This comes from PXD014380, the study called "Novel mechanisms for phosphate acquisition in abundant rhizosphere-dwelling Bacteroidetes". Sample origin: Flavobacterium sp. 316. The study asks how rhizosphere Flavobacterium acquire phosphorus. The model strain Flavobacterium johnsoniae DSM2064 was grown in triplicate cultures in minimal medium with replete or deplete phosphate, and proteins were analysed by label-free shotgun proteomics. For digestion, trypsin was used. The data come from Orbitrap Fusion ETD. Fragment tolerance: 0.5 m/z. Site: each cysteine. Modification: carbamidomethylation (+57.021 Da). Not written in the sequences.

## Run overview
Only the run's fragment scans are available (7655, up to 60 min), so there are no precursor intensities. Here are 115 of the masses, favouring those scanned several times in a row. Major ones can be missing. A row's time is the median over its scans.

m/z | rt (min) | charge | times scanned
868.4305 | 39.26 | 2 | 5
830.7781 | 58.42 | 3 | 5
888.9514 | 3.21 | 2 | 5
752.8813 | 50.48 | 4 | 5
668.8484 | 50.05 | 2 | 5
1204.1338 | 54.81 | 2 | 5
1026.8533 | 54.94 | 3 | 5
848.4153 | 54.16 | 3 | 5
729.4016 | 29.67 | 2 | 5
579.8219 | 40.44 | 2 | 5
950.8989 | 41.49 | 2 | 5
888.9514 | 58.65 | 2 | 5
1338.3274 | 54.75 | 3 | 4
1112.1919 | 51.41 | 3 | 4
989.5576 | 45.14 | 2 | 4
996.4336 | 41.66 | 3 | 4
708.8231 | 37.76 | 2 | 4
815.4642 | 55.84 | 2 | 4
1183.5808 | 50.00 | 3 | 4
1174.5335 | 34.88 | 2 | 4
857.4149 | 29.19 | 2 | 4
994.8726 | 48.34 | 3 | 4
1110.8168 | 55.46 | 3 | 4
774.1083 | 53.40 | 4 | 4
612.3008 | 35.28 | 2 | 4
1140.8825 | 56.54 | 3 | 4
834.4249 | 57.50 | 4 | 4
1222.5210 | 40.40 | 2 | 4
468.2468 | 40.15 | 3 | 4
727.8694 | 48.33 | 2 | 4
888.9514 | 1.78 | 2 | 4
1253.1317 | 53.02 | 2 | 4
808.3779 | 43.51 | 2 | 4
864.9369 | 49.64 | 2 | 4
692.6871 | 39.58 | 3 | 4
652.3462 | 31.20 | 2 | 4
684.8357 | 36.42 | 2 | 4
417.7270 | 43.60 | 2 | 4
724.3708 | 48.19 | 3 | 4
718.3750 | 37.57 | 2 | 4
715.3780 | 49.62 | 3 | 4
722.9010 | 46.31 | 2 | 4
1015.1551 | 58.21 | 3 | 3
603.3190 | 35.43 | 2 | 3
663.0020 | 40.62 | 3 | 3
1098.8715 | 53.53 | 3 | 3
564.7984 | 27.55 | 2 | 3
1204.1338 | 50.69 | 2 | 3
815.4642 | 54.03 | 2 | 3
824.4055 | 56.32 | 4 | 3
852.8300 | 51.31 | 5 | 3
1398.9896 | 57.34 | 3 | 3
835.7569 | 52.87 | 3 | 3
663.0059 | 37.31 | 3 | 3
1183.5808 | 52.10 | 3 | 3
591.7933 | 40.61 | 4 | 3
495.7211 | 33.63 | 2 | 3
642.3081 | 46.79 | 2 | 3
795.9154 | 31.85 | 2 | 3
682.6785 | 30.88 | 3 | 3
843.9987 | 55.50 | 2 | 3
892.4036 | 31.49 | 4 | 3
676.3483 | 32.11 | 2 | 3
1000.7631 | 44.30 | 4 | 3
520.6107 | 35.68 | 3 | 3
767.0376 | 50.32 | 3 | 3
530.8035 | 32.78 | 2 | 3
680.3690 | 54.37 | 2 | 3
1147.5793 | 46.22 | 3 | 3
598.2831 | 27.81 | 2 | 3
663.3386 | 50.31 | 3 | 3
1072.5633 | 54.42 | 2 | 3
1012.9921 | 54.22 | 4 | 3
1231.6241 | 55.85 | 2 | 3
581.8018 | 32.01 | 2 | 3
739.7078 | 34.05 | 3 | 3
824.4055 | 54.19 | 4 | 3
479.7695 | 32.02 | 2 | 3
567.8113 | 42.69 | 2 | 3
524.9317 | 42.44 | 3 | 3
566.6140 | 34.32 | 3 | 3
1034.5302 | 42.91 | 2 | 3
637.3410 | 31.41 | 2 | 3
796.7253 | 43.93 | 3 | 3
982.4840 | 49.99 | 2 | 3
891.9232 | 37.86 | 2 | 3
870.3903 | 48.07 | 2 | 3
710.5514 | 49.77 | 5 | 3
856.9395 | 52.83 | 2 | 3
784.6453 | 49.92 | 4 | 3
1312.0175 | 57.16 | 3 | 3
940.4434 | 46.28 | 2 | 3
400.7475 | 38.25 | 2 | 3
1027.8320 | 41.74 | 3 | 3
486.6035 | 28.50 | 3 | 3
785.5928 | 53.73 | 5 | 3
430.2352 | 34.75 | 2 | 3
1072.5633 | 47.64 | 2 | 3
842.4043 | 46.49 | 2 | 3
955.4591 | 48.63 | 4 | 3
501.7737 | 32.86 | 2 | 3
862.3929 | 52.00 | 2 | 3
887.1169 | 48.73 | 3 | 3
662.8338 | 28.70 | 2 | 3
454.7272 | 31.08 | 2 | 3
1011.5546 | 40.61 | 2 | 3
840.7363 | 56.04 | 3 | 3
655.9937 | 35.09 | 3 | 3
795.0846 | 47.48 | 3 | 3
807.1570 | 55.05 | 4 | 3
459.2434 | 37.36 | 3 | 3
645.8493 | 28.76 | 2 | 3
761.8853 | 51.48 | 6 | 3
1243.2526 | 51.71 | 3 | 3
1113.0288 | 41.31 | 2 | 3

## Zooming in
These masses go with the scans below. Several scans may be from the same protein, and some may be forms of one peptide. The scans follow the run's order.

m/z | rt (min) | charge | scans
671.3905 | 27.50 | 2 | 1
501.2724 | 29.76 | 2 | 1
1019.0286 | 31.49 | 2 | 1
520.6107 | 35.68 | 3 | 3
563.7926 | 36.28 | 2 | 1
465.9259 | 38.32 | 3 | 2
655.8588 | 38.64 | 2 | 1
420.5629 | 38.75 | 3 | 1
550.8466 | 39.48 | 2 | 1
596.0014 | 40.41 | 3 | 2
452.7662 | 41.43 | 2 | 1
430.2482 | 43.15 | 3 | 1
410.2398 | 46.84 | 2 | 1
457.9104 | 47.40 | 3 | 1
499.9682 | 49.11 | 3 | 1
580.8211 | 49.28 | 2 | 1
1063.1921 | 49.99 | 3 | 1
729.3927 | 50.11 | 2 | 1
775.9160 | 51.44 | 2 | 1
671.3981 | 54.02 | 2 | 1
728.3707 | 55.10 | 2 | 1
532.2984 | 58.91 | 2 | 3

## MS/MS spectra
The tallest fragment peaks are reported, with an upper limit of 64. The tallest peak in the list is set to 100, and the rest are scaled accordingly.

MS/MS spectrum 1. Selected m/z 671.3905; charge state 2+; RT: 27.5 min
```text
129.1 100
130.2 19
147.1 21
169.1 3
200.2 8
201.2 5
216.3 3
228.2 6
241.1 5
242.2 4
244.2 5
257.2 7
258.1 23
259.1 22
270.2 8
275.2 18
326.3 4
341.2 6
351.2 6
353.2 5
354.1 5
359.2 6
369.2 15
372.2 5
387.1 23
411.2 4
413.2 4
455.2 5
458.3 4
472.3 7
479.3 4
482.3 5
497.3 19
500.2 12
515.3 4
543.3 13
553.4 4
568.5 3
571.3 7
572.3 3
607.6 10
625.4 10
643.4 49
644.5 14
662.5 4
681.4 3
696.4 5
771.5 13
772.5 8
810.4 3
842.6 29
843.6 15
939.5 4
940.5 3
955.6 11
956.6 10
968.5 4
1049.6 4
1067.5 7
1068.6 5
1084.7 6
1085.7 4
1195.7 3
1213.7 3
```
Top hit: unassigned

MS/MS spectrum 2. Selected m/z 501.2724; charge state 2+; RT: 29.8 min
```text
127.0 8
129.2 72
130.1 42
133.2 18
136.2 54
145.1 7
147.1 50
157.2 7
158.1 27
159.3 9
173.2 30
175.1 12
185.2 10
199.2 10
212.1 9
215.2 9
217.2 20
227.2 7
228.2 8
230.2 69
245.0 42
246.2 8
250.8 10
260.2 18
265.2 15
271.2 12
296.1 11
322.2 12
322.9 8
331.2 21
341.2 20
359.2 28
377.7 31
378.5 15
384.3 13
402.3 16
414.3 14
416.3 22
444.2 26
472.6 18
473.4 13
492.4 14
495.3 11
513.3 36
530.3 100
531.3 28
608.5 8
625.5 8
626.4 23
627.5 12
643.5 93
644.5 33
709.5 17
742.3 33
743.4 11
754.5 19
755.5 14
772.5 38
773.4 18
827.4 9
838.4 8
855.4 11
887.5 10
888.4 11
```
Top hit: GGDEINRIK
Estimated confidence: 99%
From: Soluble aldose sugar dehydrogenase YliI (yliI_1, A0AAC9GJ82, Flavobacterium anhuiense)
Labelled peaks: 530.3 [y4] | 643.5 [y5] | 129.2 [y1-H2O] | 230.2 [b3] | 147.1 [y1] | 772.5 [y6] | 742.3 [b7] | 644.5 [y5 isotope] | 359.2 [b4] | 531.3 [y4 isotope] | 444.2 [a5 or y7++] | 626.4 [y5-NH3] | 416.3 [y3] | 331.2 [a4] | 341.2 [b4-H2O] | 754.5 [y6-H2O] | 773.4 [y6 isotope] | 260.2 [y2] | 492.4 [parent-H2O++] | 627.5 [y5-NH3 isotope] | 855.4 [b8] | 743.4 [b7 isotope] | 887.5 [y7] | 212.1 [b3-H2O] | 838.4 [b8-NH3] | 625.5 [y5-H2O]

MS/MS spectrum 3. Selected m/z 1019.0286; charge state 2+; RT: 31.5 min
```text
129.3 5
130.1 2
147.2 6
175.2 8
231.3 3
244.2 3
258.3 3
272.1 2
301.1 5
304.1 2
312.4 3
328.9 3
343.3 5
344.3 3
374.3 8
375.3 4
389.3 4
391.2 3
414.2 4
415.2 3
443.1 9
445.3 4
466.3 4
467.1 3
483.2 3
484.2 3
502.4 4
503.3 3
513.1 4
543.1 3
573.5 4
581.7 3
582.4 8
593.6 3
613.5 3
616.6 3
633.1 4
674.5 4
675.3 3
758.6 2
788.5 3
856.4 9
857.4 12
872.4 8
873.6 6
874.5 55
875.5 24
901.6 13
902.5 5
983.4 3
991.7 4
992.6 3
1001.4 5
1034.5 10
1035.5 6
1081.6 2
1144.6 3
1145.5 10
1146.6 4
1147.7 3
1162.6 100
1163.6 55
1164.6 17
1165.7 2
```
Top hit: EIDSKTSLQYLEGNKSPK
Estimated confidence: 90%
From: Glycerophosphoryl diester phosphodiesterase (SAMN02927916_1216, A0ABY0LIB1, Flavobacterium anhuiense)
Labelled peaks: 874.5 [b8] | 1163.6 [y10] | 875.5 [b8 isotope] | 1164.6 [y10 isotope] | 857.4 [b8-NH3] | 1145.5 [y10-H2O] | 856.4 [b8-H2O] | 582.4 [y10++] | 872.4 [y8] | 147.2 [y1] | 873.6 [y8 isotope] | 445.3 [b4] | 674.5 [b6] | 244.2 [y2]

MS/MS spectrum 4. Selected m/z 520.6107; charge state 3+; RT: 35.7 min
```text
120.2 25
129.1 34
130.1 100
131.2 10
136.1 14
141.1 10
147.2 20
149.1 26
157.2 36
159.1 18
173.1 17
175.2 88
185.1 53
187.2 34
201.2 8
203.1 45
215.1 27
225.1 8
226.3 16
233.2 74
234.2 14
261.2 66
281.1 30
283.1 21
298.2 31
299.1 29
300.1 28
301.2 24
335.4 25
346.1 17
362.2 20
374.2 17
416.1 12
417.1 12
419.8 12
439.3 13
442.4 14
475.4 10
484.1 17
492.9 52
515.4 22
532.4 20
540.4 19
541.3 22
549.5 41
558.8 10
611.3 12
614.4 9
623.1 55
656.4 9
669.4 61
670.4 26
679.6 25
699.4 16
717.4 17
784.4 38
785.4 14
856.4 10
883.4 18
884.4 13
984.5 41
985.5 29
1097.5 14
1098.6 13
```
Top hit: TTLFITVDHGRGDK
Estimated confidence: 99%
From: Phosphoglycerate mutase (SAMN02927916_1685, A0ABY0LKJ9, Flavobacterium anhuiense)
Labelled peaks: 175.2 [a2] | 669.4 [y6] | 623.1 [y11++] | 185.1 [b2-H2O] | 492.9 [y9++] | 203.1 [b2] | 549.5 [y10++] | 984.5 [y9] | 784.4 [y7] | 129.1 [y1-H2O] | 298.2 [b3-H2O] | 985.5 [y9 isotope] | 670.4 [y6 isotope] | 120.2 [imm F] | 335.4 [y6++] | 679.6 [y12++] | 532.4 [y5] | 147.2 [y1] | 883.4 [y8] | 442.4 [y8++] | 785.4 [y7 isotope] | 1097.5 [y10] | 884.4 [y8 isotope] | 475.4 [y4]

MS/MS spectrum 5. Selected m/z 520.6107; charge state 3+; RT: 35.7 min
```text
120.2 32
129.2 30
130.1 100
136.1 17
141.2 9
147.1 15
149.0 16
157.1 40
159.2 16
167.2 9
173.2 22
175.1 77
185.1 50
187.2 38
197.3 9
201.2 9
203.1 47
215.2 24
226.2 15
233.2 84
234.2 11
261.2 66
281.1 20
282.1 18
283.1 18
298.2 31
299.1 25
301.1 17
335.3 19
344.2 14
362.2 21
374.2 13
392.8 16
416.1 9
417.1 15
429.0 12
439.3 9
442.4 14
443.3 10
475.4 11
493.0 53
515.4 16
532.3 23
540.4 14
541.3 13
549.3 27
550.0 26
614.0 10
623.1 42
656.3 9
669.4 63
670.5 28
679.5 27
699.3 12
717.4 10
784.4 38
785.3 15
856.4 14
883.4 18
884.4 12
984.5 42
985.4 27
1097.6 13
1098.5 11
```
The same precursor as scan 4 and at about the same time. Shared peaks include scan 4's y8, y8++, y9, y9++, y10, y10++, y11++ and y12++.
Top hit: TTLFITVDHGRGDK
Estimated confidence: 99%
From: Phosphoglycerate mutase (SAMN02927916_1685, A0ABY0LKJ9, Flavobacterium anhuiense)
Labelled peaks: 130.1 [y1-NH3] | 175.1 [a2] | 669.4 [y6] | 493.0 [y9++] | 185.1 [b2-H2O] | 203.1 [b2] | 623.1 [y11++] | 984.5 [y9] | 784.4 [y7] | 120.2 [imm F] | 298.2 [b3-H2O] | 129.2 [y1-H2O] | 670.5 [y6 isotope] | 549.3 [y10++] | 985.4 [y9 isotope] | 679.5 [y12++] | 532.3 [y5] | 335.3 [y6++] | 883.4 [y8] | 392.8 [y7++] | 785.3 [y7 isotope] | 147.1 [y1] | 442.4 [y8++] | 540.4 [y10-H2O++] | 1097.6 [y10] | 884.4 [y8 isotope] | 1098.5 [y10 isotope] | 475.4 [y4]

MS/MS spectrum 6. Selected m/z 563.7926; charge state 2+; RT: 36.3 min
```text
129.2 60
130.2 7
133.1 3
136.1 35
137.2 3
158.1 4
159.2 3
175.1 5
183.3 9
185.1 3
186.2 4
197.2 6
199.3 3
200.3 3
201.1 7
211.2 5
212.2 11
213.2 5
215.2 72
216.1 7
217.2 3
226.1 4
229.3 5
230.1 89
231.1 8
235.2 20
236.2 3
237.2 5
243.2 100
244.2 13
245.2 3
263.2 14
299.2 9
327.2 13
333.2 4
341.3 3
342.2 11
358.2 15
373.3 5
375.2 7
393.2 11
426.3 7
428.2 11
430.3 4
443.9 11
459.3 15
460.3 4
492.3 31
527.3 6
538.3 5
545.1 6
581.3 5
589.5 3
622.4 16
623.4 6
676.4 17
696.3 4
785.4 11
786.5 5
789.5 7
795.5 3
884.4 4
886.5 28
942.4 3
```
Top hit: LEVYYTKPN
Estimated confidence: 99%
From: DUF4270 domain-containing protein (BB050_01756, A0AAC9CZ60, Flavobacterium anhuiense)
Labelled peaks: 243.2 [b2] | 230.1 [y2] | 215.2 [a2] | 136.1 [imm Y] | 622.4 [y5] | 358.2 [y3] | 459.3 [y4] | 212.2 [y2-H2O] | 785.4 [y6] | 393.2 [y6++] | 342.2 [b3] | 623.4 [y5 isotope] | 786.5 [y6 isotope] | 884.4 [y7] | 460.3 [y4 isotope] | 341.3 [y3-NH3] | 133.1 [y1]

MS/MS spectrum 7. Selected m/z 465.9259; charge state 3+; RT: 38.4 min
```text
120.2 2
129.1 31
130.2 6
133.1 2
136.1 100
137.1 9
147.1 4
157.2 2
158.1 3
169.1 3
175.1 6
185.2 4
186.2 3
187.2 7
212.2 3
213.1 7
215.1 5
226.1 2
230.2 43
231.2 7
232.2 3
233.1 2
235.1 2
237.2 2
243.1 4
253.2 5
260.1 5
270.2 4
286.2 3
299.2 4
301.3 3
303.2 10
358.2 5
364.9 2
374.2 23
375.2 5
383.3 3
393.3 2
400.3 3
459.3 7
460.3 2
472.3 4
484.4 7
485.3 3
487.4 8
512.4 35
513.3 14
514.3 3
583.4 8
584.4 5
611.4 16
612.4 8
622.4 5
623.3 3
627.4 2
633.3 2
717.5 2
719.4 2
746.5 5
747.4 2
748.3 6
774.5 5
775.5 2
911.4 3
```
Compared with scan 6, this peptide measures about 269.19 Da heavier. Recurring here: scan 6's y1, y2, y3, y4, y5 and y6++. Shifted by that mass: scan 6's b2 to 512.4 (b4 here), b3 to 611.4 (b5 here).
Top hit: LRLEVYYTKPN
Estimated confidence: 99%
From: a variant or close relative of DUF4270 domain-containing protein (BB050_01756, A0AAC9CZ60, Flavobacterium anhuiense)
Labelled peaks: 136.1 [imm Y] | 230.2 [y2] | 512.4 [b4] | 611.4 [b5] | 513.3 [b4 isotope] | 612.4 [b5 isotope] | 459.3 [y4] | 213.1 [y2-NH3] | 253.2 [b2-NH3] | 358.2 [y3] | 622.4 [y5] | 774.5 [b6] | 270.2 [b2] | 383.3 [b3] | 775.5 [b6 isotope] | 393.3 [y6++] | 133.1 [y1] | 460.3 [y4 isotope]

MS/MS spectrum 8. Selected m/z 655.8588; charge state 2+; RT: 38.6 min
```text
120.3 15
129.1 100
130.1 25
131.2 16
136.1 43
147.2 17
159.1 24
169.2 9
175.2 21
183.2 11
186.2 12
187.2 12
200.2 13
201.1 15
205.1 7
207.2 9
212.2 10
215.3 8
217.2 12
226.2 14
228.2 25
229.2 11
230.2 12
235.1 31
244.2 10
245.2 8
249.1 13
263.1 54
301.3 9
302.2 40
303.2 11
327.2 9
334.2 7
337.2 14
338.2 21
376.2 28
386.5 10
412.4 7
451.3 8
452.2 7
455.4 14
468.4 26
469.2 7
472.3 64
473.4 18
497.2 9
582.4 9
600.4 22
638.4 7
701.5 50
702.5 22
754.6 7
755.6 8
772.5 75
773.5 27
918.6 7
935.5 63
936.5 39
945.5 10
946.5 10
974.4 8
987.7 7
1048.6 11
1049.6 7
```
Top hit: FDIYATKPLSR
Estimated confidence: 99%
From: T9SS C-terminal target domain-containing protein (npr_2, A0A2N9PB21, Flavobacterium columnare)
Labelled peaks: 772.5 [y7] | 472.3 [y4] | 935.5 [y8] | 263.1 [b2] | 701.5 [y6] | 136.1 [imm Y] | 235.1 [a2] | 376.2 [b3] | 773.5 [y7 isotope] | 468.4 [y8++] | 600.4 [y5] | 702.5 [y6 isotope] | 175.2 [y1] | 473.4 [y4 isotope] | 1048.6 [y9] | 244.2 [y2-H2O] | 582.4 [y10++ or y5-H2O] | 755.6 [y7-NH3] | 754.6 [y7-H2O] | 1049.6 [b9]

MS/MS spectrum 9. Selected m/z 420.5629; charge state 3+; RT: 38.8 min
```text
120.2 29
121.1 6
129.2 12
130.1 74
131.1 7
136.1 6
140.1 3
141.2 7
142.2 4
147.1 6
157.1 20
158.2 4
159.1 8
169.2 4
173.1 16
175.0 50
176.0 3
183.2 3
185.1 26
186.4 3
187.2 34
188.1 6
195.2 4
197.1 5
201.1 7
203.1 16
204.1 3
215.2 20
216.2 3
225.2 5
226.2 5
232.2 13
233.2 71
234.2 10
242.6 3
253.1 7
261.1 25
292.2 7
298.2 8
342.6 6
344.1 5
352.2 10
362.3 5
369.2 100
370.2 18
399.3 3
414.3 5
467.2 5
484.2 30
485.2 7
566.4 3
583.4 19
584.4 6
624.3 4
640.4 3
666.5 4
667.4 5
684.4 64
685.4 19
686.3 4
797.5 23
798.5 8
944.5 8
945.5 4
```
Against scan 4, the neutral mass is about 300.14 Da lighter. The peaks in common include scan 4's b2. Shifted by that mass: scan 4's y4 to 175.0 (y1 here), y5 to 232.2 (y2 here), y6 to 369.2 (y3 here), y7 to 484.2 (y4 here), y8 to 583.4 (y5 here).
Top hit: TTLFITVDHGR
Estimated confidence: 99%
From: Phosphoglycerate mutase (SAMN02927916_1685, A0ABY0LKJ9, Flavobacterium anhuiense)
Labelled peaks: 369.2 [y3] | 684.4 [y6] | 175.0 [y1] | 484.2 [y4] | 120.2 [imm F] | 185.1 [b2-H2O or y3++] | 797.5 [y7] | 157.1 [y1-H2O] | 215.2 [y2-NH3] | 583.4 [y5] | 685.4 [y6 isotope] | 370.2 [y3 isotope] | 203.1 [b2] | 232.2 [y2] | 352.2 [y3-NH3] | 798.5 [y7 isotope] | 944.5 [y8] | 298.2 [b3-H2O] | 292.2 [y5++] | 485.2 [y4 isotope] | 584.4 [y5 isotope] | 342.6 [y6++] | 467.2 [y4-NH3] | 945.5 [y8 isotope] | 399.3 [y7++] | 242.6 [y4++]

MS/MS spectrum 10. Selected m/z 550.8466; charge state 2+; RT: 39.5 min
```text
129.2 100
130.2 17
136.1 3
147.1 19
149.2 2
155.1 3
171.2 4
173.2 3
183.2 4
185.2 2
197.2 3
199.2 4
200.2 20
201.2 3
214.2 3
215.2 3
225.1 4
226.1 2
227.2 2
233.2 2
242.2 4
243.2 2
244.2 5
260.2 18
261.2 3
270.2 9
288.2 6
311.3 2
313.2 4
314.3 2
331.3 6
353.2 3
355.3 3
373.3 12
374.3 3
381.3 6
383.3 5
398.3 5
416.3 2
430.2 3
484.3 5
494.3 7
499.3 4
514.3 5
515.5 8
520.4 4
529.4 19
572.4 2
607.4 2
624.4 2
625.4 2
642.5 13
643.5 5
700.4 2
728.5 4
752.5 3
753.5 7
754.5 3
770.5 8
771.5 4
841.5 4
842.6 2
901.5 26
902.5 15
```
Top hit: AKMQLGVLLK
Estimated confidence: 99%
From: TPR repeat-containing protein (NU08_1493, A0A444VZX4, Flavobacterium anhuiense)
Labelled peaks: 129.2 [y1-H2O] | 901.5 [y8] | 200.2 [b2] | 147.1 [y1] | 529.4 [y5] | 260.2 [y2] | 902.5 [y8 isotope] | 642.5 [y6] | 373.3 [y3] | 515.5 [y9++] | 770.5 [y7] | 753.5 [y7-NH3] | 331.3 [b3] | 643.5 [y6 isotope] | 313.2 [b3-H2O] | 728.5 [b7] | 242.2 [y2-H2O] | 771.5 [y7 isotope] | 183.2 [b2-NH3] | 841.5 [b8] | 754.5 [y7-NH3 isotope] | 355.3 [y3-H2O] | 752.5 [y7-H2O] | 374.3 [y3 isotope] | 700.4 [a7] | 572.4 [b5] | 842.6 [b8 isotope]

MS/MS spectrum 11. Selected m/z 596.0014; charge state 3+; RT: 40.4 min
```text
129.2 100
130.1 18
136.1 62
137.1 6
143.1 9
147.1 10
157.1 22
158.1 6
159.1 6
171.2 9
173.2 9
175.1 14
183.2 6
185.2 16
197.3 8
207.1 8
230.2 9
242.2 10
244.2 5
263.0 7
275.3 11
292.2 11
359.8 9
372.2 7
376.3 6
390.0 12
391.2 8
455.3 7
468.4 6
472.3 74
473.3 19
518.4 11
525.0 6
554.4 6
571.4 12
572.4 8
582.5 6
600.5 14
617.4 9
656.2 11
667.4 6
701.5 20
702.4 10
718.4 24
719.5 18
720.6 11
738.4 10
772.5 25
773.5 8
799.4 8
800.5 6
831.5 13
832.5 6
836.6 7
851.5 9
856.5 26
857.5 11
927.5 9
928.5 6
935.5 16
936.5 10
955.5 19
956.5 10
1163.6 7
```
Relative to scan 8, the neutral mass is about 475.28 Da heavier. The peaks in common include scan 8's y1, y4, y5, y6, y7, y8 and y8++. Shifted by that mass: scan 8's b2 to 738.4 (b6 here), b3 to 851.5 (b7 here).
Top hit: LAYKFDIYATKPLSR
Estimated confidence: 99%
From: T9SS C-terminal target domain-containing protein (npr_2, A0A2N9PB21, Flavobacterium columnare)
Labelled peaks: 472.3 [y4] | 136.1 [imm Y] | 772.5 [y7] | 157.1 [y1-H2O or a2] | 701.5 [y6] | 473.3 [y4 isotope] | 185.2 [b2] | 935.5 [y8] | 175.1 [y1] | 600.5 [y5] | 656.2 [y11++] | 936.5 [y8 isotope] | 702.4 [y6 isotope] | 738.4 [b6] | 851.5 [b7] | 773.5 [y7 isotope] | 455.3 [y4-NH3] | 1163.6 [y10] | 468.4 [y8++] | 525.0 [y9++] | 244.2 [y2-H2O]

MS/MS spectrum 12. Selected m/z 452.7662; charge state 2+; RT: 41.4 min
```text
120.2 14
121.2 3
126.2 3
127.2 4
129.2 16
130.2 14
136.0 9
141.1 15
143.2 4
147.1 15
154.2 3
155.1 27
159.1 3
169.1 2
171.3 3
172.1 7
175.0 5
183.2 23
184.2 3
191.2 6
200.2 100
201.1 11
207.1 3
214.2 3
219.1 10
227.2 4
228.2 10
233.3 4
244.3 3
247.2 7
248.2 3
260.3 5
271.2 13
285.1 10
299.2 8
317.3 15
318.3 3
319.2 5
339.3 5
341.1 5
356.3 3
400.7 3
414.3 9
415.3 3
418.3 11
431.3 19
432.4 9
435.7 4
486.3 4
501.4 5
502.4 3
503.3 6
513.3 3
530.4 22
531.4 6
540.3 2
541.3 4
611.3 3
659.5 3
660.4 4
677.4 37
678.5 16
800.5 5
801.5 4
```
Top hit: NIFVNGLK
Estimated confidence: 99%
From: chitinase (NU08_0560, A0A444W5N3, Flavobacterium anhuiense)
Labelled peaks: 200.2 [a2] | 677.4 [y6] | 530.4 [y5] | 431.3 [y4] | 678.5 [y6 isotope] | 129.2 [y1-H2O] | 147.1 [y1] | 317.3 [y3] | 120.2 [imm F] | 228.2 [b2] | 414.3 [y4-NH3] | 299.2 [y3-H2O] | 531.4 [y5 isotope] | 260.3 [y2] | 660.4 [y6-NH3] | 513.3 [y5-NH3] | 415.3 [y4-NH3 isotope] | 659.5 [y6-H2O]

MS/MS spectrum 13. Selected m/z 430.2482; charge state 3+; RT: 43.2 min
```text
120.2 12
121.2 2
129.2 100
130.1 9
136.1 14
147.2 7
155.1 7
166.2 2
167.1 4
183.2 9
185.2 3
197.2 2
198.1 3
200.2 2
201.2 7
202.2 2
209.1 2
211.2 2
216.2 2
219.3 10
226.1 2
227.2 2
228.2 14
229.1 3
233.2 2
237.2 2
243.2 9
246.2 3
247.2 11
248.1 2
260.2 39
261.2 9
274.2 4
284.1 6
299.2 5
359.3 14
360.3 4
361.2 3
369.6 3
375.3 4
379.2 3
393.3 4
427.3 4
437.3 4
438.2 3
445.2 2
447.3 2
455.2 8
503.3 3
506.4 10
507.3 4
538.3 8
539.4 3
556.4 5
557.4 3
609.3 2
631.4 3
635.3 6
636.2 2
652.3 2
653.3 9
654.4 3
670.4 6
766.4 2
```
Top hit: KYYTNIFVKL
Estimated confidence: 99%
From: Cysteine-rich secretory protein family protein (SAMN02927916_2546, A0ABY0LSF8, Flavobacterium anhuiense)
Labelled peaks: 260.2 [y2] | 136.1 [imm Y] | 359.3 [y3] | 228.2 [b3++] | 120.2 [imm F] | 219.3 [b3-H2O++] | 506.4 [y4] | 653.3 [b5-NH3] | 243.2 [y2-NH3] | 538.3 [b4-H2O] | 455.2 [b3] | 670.4 [b5] | 556.4 [b4] | 437.3 [b3-H2O] | 360.3 [y3 isotope] | 274.2 [b2-H2O] | 427.3 [a3] | 507.3 [y4 isotope] | 654.4 [b5-NH3 isotope] | 539.4 [b4-H2O isotope]

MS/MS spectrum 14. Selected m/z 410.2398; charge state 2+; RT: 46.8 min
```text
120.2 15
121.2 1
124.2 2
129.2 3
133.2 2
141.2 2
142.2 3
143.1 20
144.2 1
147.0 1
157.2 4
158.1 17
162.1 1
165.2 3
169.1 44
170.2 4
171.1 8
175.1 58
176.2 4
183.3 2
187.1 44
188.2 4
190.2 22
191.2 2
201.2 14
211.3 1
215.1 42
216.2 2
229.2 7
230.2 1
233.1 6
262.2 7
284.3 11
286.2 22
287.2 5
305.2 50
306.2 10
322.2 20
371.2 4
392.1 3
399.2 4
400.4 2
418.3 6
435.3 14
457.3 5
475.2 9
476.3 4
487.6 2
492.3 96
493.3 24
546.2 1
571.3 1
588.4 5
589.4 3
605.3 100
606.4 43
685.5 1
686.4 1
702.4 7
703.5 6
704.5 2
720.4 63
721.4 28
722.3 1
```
Top hit: VDLGIFR
Estimated confidence: 99%
From: Type IX secretion system protein PorV domain-containing protein (SAMN02927916_3671, A0ABY0LZZ7, Flavobacterium anhuiense)
Labelled peaks: 605.3 [y5] | 492.3 [y4] | 720.4 [y6] | 175.1 [y1] | 305.2 [y2-NH3] | 187.1 [a2] | 606.4 [y5 isotope] | 215.1 [b2] | 721.4 [y6 isotope] | 493.3 [y4 isotope] | 322.2 [y2] | 158.1 [y1-NH3] | 120.2 [imm F] | 435.3 [y3] | 475.2 [y4-NH3] | 702.4 [y6-H2O] | 418.3 [y3-NH3] | 588.4 [y5-NH3] | 476.3 [y4-NH3 isotope] | 157.2 [y1-H2O]

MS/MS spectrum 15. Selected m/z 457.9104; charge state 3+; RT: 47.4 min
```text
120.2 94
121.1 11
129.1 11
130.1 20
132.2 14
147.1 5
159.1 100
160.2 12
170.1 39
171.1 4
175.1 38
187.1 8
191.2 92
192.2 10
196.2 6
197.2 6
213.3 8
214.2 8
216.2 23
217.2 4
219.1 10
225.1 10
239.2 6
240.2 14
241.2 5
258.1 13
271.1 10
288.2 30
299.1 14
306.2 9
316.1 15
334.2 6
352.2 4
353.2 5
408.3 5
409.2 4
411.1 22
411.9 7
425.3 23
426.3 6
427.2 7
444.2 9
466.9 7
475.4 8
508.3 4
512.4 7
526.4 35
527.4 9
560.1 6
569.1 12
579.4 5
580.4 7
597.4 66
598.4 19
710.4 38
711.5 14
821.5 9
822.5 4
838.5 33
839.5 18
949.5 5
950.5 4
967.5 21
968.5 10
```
Top hit: AFWEQIATHLR
Estimated confidence: 99%
From: Putative endoglucanase/xyloglucanase (NU08_1757, A0A444W0R1, Flavobacterium anhuiense)
Labelled peaks: 159.1 [imm W] | 120.2 [imm F] | 191.2 [a2] | 597.4 [y5] | 175.1 [y1] | 710.4 [y6] | 526.4 [y4] | 838.5 [y7] | 288.2 [y2] | 425.3 [y3] | 967.5 [y8] | 598.4 [y5 isotope] | 839.5 [y7 isotope] | 711.5 [y6 isotope] | 299.1 [y5++] | 271.1 [y2-NH3] | 219.1 [b2] | 968.5 [y8 isotope] | 527.4 [y4 isotope] | 475.4 [y8-H2O++] | 213.3 [y3++] | 426.3 [y3 isotope] | 579.4 [y5-H2O] | 408.3 [y3-NH3] | 949.5 [y8-H2O] | 508.3 [y4-H2O]

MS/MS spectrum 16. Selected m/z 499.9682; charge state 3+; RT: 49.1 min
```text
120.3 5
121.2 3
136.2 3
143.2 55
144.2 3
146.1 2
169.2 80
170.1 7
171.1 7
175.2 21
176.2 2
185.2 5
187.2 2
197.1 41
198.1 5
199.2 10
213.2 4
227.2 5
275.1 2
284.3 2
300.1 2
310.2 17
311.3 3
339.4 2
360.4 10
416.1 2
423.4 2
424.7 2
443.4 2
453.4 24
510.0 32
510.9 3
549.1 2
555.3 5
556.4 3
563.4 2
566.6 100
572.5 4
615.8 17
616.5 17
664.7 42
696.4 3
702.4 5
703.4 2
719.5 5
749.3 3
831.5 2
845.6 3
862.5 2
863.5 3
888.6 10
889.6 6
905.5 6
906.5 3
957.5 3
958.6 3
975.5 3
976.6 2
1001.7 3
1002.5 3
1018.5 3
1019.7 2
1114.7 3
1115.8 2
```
Top hit: GIPVLLGEFGAIRR
Estimated confidence: 99%
From: Putative endoglucanase/xyloglucanase (NU08_1757, A0A444W0R1, Flavobacterium anhuiense)
Labelled peaks: 566.6 [y10++] | 143.2 [a2] | 664.7 [y12++] | 510.0 [y9++] | 453.4 [y8++] | 175.2 [y1] | 615.8 [y11++] | 360.4 [y6++] | 888.6 [y8-NH3] | 171.1 [b2] | 905.5 [y8] | 889.6 [y8-NH3 isotope] | 719.5 [y6] | 702.4 [y6-NH3] | 555.3 [y5-NH3] | 120.3 [imm F] | 572.5 [y5] | 1018.5 [y9] | 906.5 [y8 isotope] | 1114.7 [y10-NH3] | 831.5 [y7-NH3] | 1019.7 [y9 isotope] | 1115.8 [y10-NH3 isotope] | 703.4 [y6-NH3 isotope]

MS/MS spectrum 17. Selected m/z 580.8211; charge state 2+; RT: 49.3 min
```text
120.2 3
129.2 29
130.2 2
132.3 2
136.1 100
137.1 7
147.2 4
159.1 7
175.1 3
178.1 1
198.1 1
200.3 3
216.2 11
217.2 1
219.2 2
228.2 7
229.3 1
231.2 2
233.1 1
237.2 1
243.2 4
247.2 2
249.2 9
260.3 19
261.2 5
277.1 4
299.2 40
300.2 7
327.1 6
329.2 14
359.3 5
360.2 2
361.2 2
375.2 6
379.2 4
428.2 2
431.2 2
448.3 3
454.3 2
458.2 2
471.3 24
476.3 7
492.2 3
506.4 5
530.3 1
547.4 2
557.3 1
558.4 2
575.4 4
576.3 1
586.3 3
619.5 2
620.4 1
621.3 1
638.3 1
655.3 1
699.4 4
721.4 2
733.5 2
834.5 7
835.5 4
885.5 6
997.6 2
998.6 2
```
Relative to scan 13, the neutral mass is about 128.10 Da lighter. Recurring here: scan 13's y2, y3 and y4. Moved by the same mass: that scan's b3 to 327.1 (b2 here), b4 to 428.2 (b3 here).
Top hit: YYTNIFVKL
Estimated confidence: 99%
From: Cysteine-rich secretory protein family protein (SAMN02927916_2546, A0ABY0LSF8, Flavobacterium anhuiense)
Labelled peaks: 299.2 [a2] | 260.3 [y2] | 834.5 [y7] | 327.1 [b2] | 506.4 [y4] | 359.3 [y3] | 243.2 [y2-NH3] | 835.5 [y7 isotope] | 120.2 [imm F] | 997.6 [y8] | 733.5 [y6] | 428.2 [b3] | 998.6 [y8 isotope] | 655.3 [b5]

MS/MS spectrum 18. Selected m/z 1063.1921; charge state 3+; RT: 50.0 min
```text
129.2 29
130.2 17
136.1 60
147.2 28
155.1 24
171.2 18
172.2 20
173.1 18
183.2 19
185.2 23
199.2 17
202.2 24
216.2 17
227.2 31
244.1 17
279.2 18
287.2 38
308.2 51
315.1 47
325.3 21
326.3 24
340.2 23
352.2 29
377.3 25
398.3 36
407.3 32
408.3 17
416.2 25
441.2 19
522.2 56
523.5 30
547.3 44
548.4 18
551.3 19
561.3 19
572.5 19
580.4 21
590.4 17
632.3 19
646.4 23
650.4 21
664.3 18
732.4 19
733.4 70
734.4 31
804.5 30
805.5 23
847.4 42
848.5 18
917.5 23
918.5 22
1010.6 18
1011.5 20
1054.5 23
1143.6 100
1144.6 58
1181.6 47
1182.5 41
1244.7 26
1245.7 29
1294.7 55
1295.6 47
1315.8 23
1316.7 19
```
Top hit: GLHVEPIDYGNVPGCTYATPEIASVGLTEK
Estimated confidence: 99%
From: Dihydrolipoyl dehydrogenase (lpd, A0AAC9GJ50, Flavobacterium anhuiense)
Labelled peaks: 1143.6 [y11] | 733.4 [y7] | 136.1 [imm Y] | 1144.6 [y11 isotope] | 1294.7 [b12] | 308.2 [b3] | 1295.6 [b12 isotope] | 547.3 [y5] | 407.3 [b4] | 734.4 [y7 isotope] | 804.5 [y8] | 129.2 [y1-H2O] | 147.2 [y1] | 1244.7 [y12] | 377.3 [y3] | 1315.8 [y13] | 917.5 [y9] | 646.4 [y6] | 1316.7 [y13 isotope] | 572.5 [y11++] | 171.2 [b2] | 548.4 [y5 isotope]

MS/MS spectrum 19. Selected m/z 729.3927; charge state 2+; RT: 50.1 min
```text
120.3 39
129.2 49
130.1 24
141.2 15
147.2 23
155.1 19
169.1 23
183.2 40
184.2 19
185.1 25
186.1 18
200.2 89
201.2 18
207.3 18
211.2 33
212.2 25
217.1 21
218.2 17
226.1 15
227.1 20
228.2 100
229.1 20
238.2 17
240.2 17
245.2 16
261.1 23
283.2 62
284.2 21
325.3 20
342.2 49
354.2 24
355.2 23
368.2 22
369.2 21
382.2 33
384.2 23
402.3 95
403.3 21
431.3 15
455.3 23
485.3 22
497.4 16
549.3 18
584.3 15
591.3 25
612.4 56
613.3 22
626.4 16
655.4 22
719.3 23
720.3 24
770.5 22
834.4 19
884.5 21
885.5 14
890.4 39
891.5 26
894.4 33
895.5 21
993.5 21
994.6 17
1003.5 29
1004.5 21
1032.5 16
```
Top hit: NLNLLGLECGLNK
Estimated confidence: 99%
From: Por secretion system C-terminal sorting domain-containing protein (SAMN02927916_0729, A0ABY0L9C1, Flavobacterium anhuiense)
Labelled peaks: 228.2 [b2] | 200.2 [a2] | 342.2 [b3] | 129.2 [y1-H2O] | 890.4 [y8] | 211.2 [b2-NH3] | 1003.5 [y9] | 891.5 [y8 isotope] | 591.3 [y5] | 720.3 [y6] | 261.1 [y2] | 147.2 [y1] | 455.3 [b4] | 1004.5 [y9 isotope] | 325.3 [b3-NH3] | 431.3 [y4]

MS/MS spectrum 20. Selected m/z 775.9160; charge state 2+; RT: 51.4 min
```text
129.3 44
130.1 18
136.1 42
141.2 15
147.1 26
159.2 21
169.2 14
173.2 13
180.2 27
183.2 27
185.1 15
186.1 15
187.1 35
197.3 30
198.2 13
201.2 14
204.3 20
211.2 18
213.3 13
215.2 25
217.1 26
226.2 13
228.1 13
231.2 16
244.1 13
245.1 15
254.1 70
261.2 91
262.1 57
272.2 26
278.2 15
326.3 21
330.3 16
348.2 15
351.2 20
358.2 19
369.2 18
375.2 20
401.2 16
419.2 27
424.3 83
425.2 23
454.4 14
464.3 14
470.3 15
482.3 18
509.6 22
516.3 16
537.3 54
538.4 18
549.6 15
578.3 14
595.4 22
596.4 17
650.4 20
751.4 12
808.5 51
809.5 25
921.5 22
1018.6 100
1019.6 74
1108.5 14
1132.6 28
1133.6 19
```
Top hit: TSVMNPLGTILYGGK
Estimated confidence: 95%
From: DUF4270 domain-containing protein (BB050_01756, A0AAC9CZ60, Flavobacterium anhuiense)
Labelled peaks: 1018.6 [y10] | 261.2 [y3] | 424.3 [y4] | 1019.6 [y10 isotope] | 537.3 [y5] | 808.5 [y8] | 129.3 [y1-H2O] | 136.1 [imm Y] | 187.1 [y2-NH3] | 1132.6 [y11] | 419.2 [b4] | 147.1 [y1] | 809.5 [y8 isotope] | 425.2 [y4 isotope] | 921.5 [y9] | 650.4 [y6] | 204.3 [y2] | 1133.6 [y11 isotope] | 538.4 [y5 isotope] | 401.2 [b4-H2O] | 516.3 [b5-NH3] | 244.1 [y3-NH3] | 751.4 [y7]

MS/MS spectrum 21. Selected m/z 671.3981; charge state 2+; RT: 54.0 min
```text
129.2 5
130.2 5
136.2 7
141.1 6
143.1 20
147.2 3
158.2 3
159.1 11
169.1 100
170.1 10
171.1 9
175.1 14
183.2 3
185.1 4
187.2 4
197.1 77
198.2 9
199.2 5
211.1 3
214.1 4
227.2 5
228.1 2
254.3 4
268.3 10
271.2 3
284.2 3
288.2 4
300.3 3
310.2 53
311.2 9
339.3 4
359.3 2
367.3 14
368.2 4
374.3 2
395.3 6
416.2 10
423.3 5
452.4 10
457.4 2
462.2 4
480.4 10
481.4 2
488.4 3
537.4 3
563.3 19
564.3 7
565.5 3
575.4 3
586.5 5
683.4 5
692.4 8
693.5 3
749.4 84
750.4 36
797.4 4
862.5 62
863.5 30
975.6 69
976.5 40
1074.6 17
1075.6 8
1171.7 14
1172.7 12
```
Compared with scan 16, this peptide measures about 156.10 Da lighter. The peaks in common include scan 16's b2 and y1. Shifted by that mass, divided by the ion's charge: scan 16's y5 to 416.2 (y4 here), y6 to 563.3 (y5 here), y8 to 749.4 (y7 here), y9 to 862.5 (y8 here), y10++ to 488.4 (y9++ here).
Top hit: GIPVLLGEFGAIR
Estimated confidence: 99%
From: Putative endoglucanase/xyloglucanase (NU08_1757, A0A444W0R1, Flavobacterium anhuiense)
Labelled peaks: 749.4 [y7] | 975.6 [y9] | 862.5 [y8] | 976.5 [y9 isotope] | 750.4 [y7 isotope] | 863.5 [y8 isotope] | 143.1 [a2] | 563.3 [y5] | 1074.6 [y10] | 1171.7 [y11] | 367.3 [b4] | 175.1 [y1] | 1172.7 [y11 isotope] | 480.4 [b5] | 268.3 [b3] | 452.4 [a5] | 416.2 [y4] | 171.1 [b2] | 1075.6 [y10 isotope] | 692.4 [y6] | 564.3 [y5 isotope] | 586.5 [y11++] | 339.3 [a4] | 368.2 [b4 isotope] | 288.2 [y2] | 488.4 [y9++] | 271.2 [y2-NH3] | 575.4 [b6-H2O] | 158.2 [y1-NH3] | 693.5 [y6 isotope] | 481.4 [b5 isotope] | 359.3 [y3]

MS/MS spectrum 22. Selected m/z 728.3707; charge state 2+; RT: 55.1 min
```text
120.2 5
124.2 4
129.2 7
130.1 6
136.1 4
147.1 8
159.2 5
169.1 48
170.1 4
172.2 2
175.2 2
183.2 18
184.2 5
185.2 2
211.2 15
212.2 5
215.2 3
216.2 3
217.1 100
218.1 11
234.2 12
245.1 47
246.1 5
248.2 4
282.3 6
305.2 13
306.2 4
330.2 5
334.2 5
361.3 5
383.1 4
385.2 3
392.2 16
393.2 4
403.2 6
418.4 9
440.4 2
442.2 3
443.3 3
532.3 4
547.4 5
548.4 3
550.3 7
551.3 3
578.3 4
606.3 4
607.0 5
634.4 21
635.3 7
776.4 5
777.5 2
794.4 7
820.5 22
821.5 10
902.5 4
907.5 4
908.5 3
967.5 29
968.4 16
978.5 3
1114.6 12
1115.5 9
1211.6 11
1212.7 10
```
Top hit: LMPFFWSEIASK
Estimated confidence: 99%
From: Phosphoglycerate mutase (SAMN02927916_1685, A0ABY0LKJ9, Flavobacterium anhuiense)
Labelled peaks: 217.1 [a2] | 245.1 [b2] | 967.5 [y8] | 820.5 [y7] | 634.4 [y6] | 968.4 [y8 isotope] | 305.2 [y3] | 1114.6 [y9] | 234.2 [y2] | 1211.6 [y10] | 821.5 [y7 isotope] | 1212.7 [y10 isotope] | 418.4 [y4] | 1115.5 [y9 isotope] | 147.1 [y1] | 635.3 [y6 isotope] | 129.2 [y1-H2O] | 794.4 [a6] | 120.2 [imm F] | 159.2 [imm W] | 547.4 [y5] | 606.3 [y10++] | 216.2 [y2-H2O]

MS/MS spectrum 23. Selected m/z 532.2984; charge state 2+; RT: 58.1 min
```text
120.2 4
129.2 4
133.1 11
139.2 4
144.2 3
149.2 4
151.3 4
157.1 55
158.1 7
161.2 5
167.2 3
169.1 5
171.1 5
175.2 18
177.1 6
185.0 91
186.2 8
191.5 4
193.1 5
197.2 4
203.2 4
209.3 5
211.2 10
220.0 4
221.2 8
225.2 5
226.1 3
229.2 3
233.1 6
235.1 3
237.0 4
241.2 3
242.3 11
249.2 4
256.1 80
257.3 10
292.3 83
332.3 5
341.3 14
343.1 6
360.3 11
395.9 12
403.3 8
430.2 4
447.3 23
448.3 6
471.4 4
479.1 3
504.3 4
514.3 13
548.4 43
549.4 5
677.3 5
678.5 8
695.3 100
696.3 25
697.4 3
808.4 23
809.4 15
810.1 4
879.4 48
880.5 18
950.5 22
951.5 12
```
Top hit: none found

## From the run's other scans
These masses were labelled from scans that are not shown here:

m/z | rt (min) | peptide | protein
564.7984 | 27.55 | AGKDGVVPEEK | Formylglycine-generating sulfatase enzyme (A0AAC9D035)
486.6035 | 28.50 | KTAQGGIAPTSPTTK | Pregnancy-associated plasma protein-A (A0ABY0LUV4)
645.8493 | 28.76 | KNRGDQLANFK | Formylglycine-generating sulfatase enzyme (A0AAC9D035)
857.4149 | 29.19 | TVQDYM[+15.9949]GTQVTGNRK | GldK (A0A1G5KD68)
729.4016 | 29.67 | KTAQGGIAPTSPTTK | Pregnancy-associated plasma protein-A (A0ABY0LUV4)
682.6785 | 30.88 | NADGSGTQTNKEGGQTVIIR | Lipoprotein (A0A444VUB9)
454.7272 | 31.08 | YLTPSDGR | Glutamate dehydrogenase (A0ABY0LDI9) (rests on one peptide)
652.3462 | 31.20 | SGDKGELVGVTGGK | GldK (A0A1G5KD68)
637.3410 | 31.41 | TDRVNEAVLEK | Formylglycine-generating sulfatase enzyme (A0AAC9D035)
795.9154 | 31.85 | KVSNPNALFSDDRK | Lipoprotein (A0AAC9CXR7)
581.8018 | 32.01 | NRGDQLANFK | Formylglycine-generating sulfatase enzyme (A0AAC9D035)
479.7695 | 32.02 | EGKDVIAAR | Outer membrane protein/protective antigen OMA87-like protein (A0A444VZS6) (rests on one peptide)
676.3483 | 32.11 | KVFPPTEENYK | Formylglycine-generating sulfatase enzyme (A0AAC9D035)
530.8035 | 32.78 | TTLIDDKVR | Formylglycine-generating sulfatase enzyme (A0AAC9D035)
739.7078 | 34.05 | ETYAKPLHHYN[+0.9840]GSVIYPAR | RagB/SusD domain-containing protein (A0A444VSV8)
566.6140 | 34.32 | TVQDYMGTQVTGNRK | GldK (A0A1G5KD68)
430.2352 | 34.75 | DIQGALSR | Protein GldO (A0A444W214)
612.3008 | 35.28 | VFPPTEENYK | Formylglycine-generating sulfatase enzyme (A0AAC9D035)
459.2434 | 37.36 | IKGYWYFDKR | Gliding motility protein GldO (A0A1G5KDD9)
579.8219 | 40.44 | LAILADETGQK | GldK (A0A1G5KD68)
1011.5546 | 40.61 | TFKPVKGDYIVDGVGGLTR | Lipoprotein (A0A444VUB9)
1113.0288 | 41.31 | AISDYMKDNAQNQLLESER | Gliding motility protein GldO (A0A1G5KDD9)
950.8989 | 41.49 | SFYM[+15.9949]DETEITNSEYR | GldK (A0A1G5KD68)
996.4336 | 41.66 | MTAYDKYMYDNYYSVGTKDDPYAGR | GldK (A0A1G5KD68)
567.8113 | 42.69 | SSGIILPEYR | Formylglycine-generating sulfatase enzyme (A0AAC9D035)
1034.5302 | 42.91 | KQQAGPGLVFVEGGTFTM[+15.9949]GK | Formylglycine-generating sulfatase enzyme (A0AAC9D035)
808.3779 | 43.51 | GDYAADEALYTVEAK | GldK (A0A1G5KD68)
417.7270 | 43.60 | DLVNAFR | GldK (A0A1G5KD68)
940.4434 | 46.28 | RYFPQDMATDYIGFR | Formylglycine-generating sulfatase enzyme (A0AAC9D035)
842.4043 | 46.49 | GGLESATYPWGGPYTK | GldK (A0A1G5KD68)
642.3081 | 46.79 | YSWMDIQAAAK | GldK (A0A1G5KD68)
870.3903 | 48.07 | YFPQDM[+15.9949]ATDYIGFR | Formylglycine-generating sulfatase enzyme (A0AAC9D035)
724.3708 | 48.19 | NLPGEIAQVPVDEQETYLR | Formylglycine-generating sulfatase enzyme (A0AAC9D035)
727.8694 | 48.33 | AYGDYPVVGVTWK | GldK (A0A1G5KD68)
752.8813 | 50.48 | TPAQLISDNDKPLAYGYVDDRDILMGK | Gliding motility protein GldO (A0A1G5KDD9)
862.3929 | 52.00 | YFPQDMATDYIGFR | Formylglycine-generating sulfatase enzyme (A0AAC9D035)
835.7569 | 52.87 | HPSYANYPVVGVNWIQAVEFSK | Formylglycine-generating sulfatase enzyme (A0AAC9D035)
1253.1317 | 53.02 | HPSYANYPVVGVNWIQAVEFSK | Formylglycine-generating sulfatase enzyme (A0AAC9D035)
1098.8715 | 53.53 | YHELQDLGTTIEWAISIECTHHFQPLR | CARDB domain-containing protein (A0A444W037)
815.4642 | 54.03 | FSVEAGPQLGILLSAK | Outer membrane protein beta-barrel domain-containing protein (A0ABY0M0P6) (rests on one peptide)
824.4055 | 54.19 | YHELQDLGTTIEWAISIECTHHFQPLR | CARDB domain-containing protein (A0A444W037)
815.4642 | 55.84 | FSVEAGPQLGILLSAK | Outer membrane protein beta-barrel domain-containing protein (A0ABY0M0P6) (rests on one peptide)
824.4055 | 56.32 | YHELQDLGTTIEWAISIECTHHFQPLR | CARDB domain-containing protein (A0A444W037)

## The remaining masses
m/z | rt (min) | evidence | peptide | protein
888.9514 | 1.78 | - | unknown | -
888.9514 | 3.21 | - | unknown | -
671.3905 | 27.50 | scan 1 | unknown | -
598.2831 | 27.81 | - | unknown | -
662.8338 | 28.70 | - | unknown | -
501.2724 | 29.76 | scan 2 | GGDEINRIK | Soluble aldose sugar dehydrogenase YliI (A0AAC9GJ82)
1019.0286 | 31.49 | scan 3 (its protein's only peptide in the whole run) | EIDSKTSLQYLEGNKSPK | Glycerophosphoryl diester phosphodiesterase (A0ABY0LIB1) (rests on one peptide)
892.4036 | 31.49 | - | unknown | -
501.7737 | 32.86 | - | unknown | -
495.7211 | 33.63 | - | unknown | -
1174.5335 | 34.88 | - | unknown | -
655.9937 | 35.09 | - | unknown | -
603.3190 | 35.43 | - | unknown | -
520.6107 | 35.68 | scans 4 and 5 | TTLFITVDHGRGDK | Phosphoglycerate mutase (A0ABY0LKJ9)
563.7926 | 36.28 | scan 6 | LEVYYTKPN | DUF4270 domain-containing protein (A0AAC9CZ60)
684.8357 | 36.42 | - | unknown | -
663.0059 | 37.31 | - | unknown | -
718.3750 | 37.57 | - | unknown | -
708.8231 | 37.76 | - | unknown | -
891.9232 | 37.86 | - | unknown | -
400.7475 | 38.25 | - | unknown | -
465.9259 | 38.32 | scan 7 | LRLEVYYTKPN | a variant or close relative of DUF4270 domain-containing protein (A0AAC9CZ60)
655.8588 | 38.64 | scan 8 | FDIYATKPLSR | T9SS C-terminal target domain-containing protein (A0A2N9PB21)
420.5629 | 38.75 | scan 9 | TTLFITVDHGR | Phosphoglycerate mutase (A0ABY0LKJ9)
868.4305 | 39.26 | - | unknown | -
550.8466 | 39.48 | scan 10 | AKMQLGVLLK | TPR repeat-containing protein (A0A444VZX4)
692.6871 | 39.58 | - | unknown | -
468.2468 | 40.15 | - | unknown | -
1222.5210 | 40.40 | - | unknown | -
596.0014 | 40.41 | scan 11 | LAYKFDIYATKPLSR | T9SS C-terminal target domain-containing protein (A0A2N9PB21)
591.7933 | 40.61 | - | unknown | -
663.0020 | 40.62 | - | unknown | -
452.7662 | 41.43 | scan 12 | NIFVNGLK | chitinase (A0A444W5N3)
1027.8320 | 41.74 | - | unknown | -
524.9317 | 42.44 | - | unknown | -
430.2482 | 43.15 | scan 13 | KYYTNIFVKL | Cysteine-rich secretory protein family protein (A0ABY0LSF8)
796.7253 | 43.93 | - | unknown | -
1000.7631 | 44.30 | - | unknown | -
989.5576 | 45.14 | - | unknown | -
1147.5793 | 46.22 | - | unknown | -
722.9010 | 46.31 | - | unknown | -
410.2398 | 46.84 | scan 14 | VDLGIFR | Type IX secretion system protein PorV domain-containing protein (A0ABY0LZZ7)
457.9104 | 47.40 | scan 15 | AFWEQIATHLR | Putative endoglucanase/xyloglucanase (A0A444W0R1)
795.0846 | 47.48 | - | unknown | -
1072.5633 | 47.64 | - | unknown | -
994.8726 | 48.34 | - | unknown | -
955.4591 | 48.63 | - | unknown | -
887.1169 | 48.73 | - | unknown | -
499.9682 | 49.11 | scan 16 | GIPVLLGEFGAIRR | Putative endoglucanase/xyloglucanase (A0A444W0R1)
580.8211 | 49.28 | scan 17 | YYTNIFVKL | Cysteine-rich secretory protein family protein (A0ABY0LSF8)
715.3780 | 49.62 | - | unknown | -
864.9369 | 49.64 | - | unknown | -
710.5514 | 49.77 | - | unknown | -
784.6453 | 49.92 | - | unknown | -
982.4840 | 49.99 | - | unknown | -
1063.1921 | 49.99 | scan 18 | GLHVEPIDYGNVPGCTYATPEIASVGLTEK | lpd
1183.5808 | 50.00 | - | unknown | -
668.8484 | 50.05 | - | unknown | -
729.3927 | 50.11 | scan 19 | NLNLLGLECGLNK | Por secretion system C-terminal sorting domain-containing protein (A0ABY0L9C1)
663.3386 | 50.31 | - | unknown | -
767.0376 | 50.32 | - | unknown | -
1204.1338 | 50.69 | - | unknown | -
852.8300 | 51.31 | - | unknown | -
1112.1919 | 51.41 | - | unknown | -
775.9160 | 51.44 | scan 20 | TSVMNPLGTILYGGK | DUF4270 domain-containing protein (A0AAC9CZ60)
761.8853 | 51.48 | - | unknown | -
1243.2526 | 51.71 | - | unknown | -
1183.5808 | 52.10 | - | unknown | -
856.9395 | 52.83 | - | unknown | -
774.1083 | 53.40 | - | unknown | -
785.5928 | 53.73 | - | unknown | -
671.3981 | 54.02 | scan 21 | GIPVLLGEFGAIR | Putative endoglucanase/xyloglucanase (A0A444W0R1)
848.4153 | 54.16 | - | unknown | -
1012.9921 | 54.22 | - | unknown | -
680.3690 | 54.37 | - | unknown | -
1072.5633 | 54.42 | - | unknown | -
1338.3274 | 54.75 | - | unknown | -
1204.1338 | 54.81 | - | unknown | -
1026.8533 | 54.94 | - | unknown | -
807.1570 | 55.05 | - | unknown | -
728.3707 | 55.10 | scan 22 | LMPFFWSEIASK | Phosphoglycerate mutase (A0ABY0LKJ9)
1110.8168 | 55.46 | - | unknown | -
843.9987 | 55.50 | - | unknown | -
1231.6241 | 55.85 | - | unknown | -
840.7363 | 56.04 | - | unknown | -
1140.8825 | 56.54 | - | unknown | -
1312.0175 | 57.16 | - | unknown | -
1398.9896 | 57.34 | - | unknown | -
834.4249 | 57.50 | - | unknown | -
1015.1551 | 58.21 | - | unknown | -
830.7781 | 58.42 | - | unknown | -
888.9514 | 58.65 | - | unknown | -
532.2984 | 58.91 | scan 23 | unknown | -

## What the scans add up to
- Scans 4, 5, 9 and 22: 3 peptides of Phosphoglycerate mutase (SAMN02927916_1685, A0ABY0LKJ9, Flavobacterium anhuiense). These scans cover residues 75-86 and 276-289 of its 361 residues.
- Scans 6, 7 and 20: 3 peptides of DUF4270 domain-containing protein (BB050_01756, A0AAC9CZ60, Flavobacterium anhuiense) or of its close relatives.
- Scans 8 and 11: 2 peptides of T9SS C-terminal target domain-containing protein (npr_2, A0A2N9PB21, Flavobacterium columnare). These scans cover residues 182-196 of its 903 residues.
- Scans 13 and 17: 2 peptides of Cysteine-rich secretory protein family protein (SAMN02927916_2546, A0ABY0LSF8, Flavobacterium anhuiense). These scans cover residues 163-172 of its 172 residues.
- Scans 15, 16 and 21: 3 peptides of Putative endoglucanase/xyloglucanase (NU08_1757, A0A444W0R1, Flavobacterium anhuiense). These scans cover residues 262-272 and 413-426 of its 496 residues.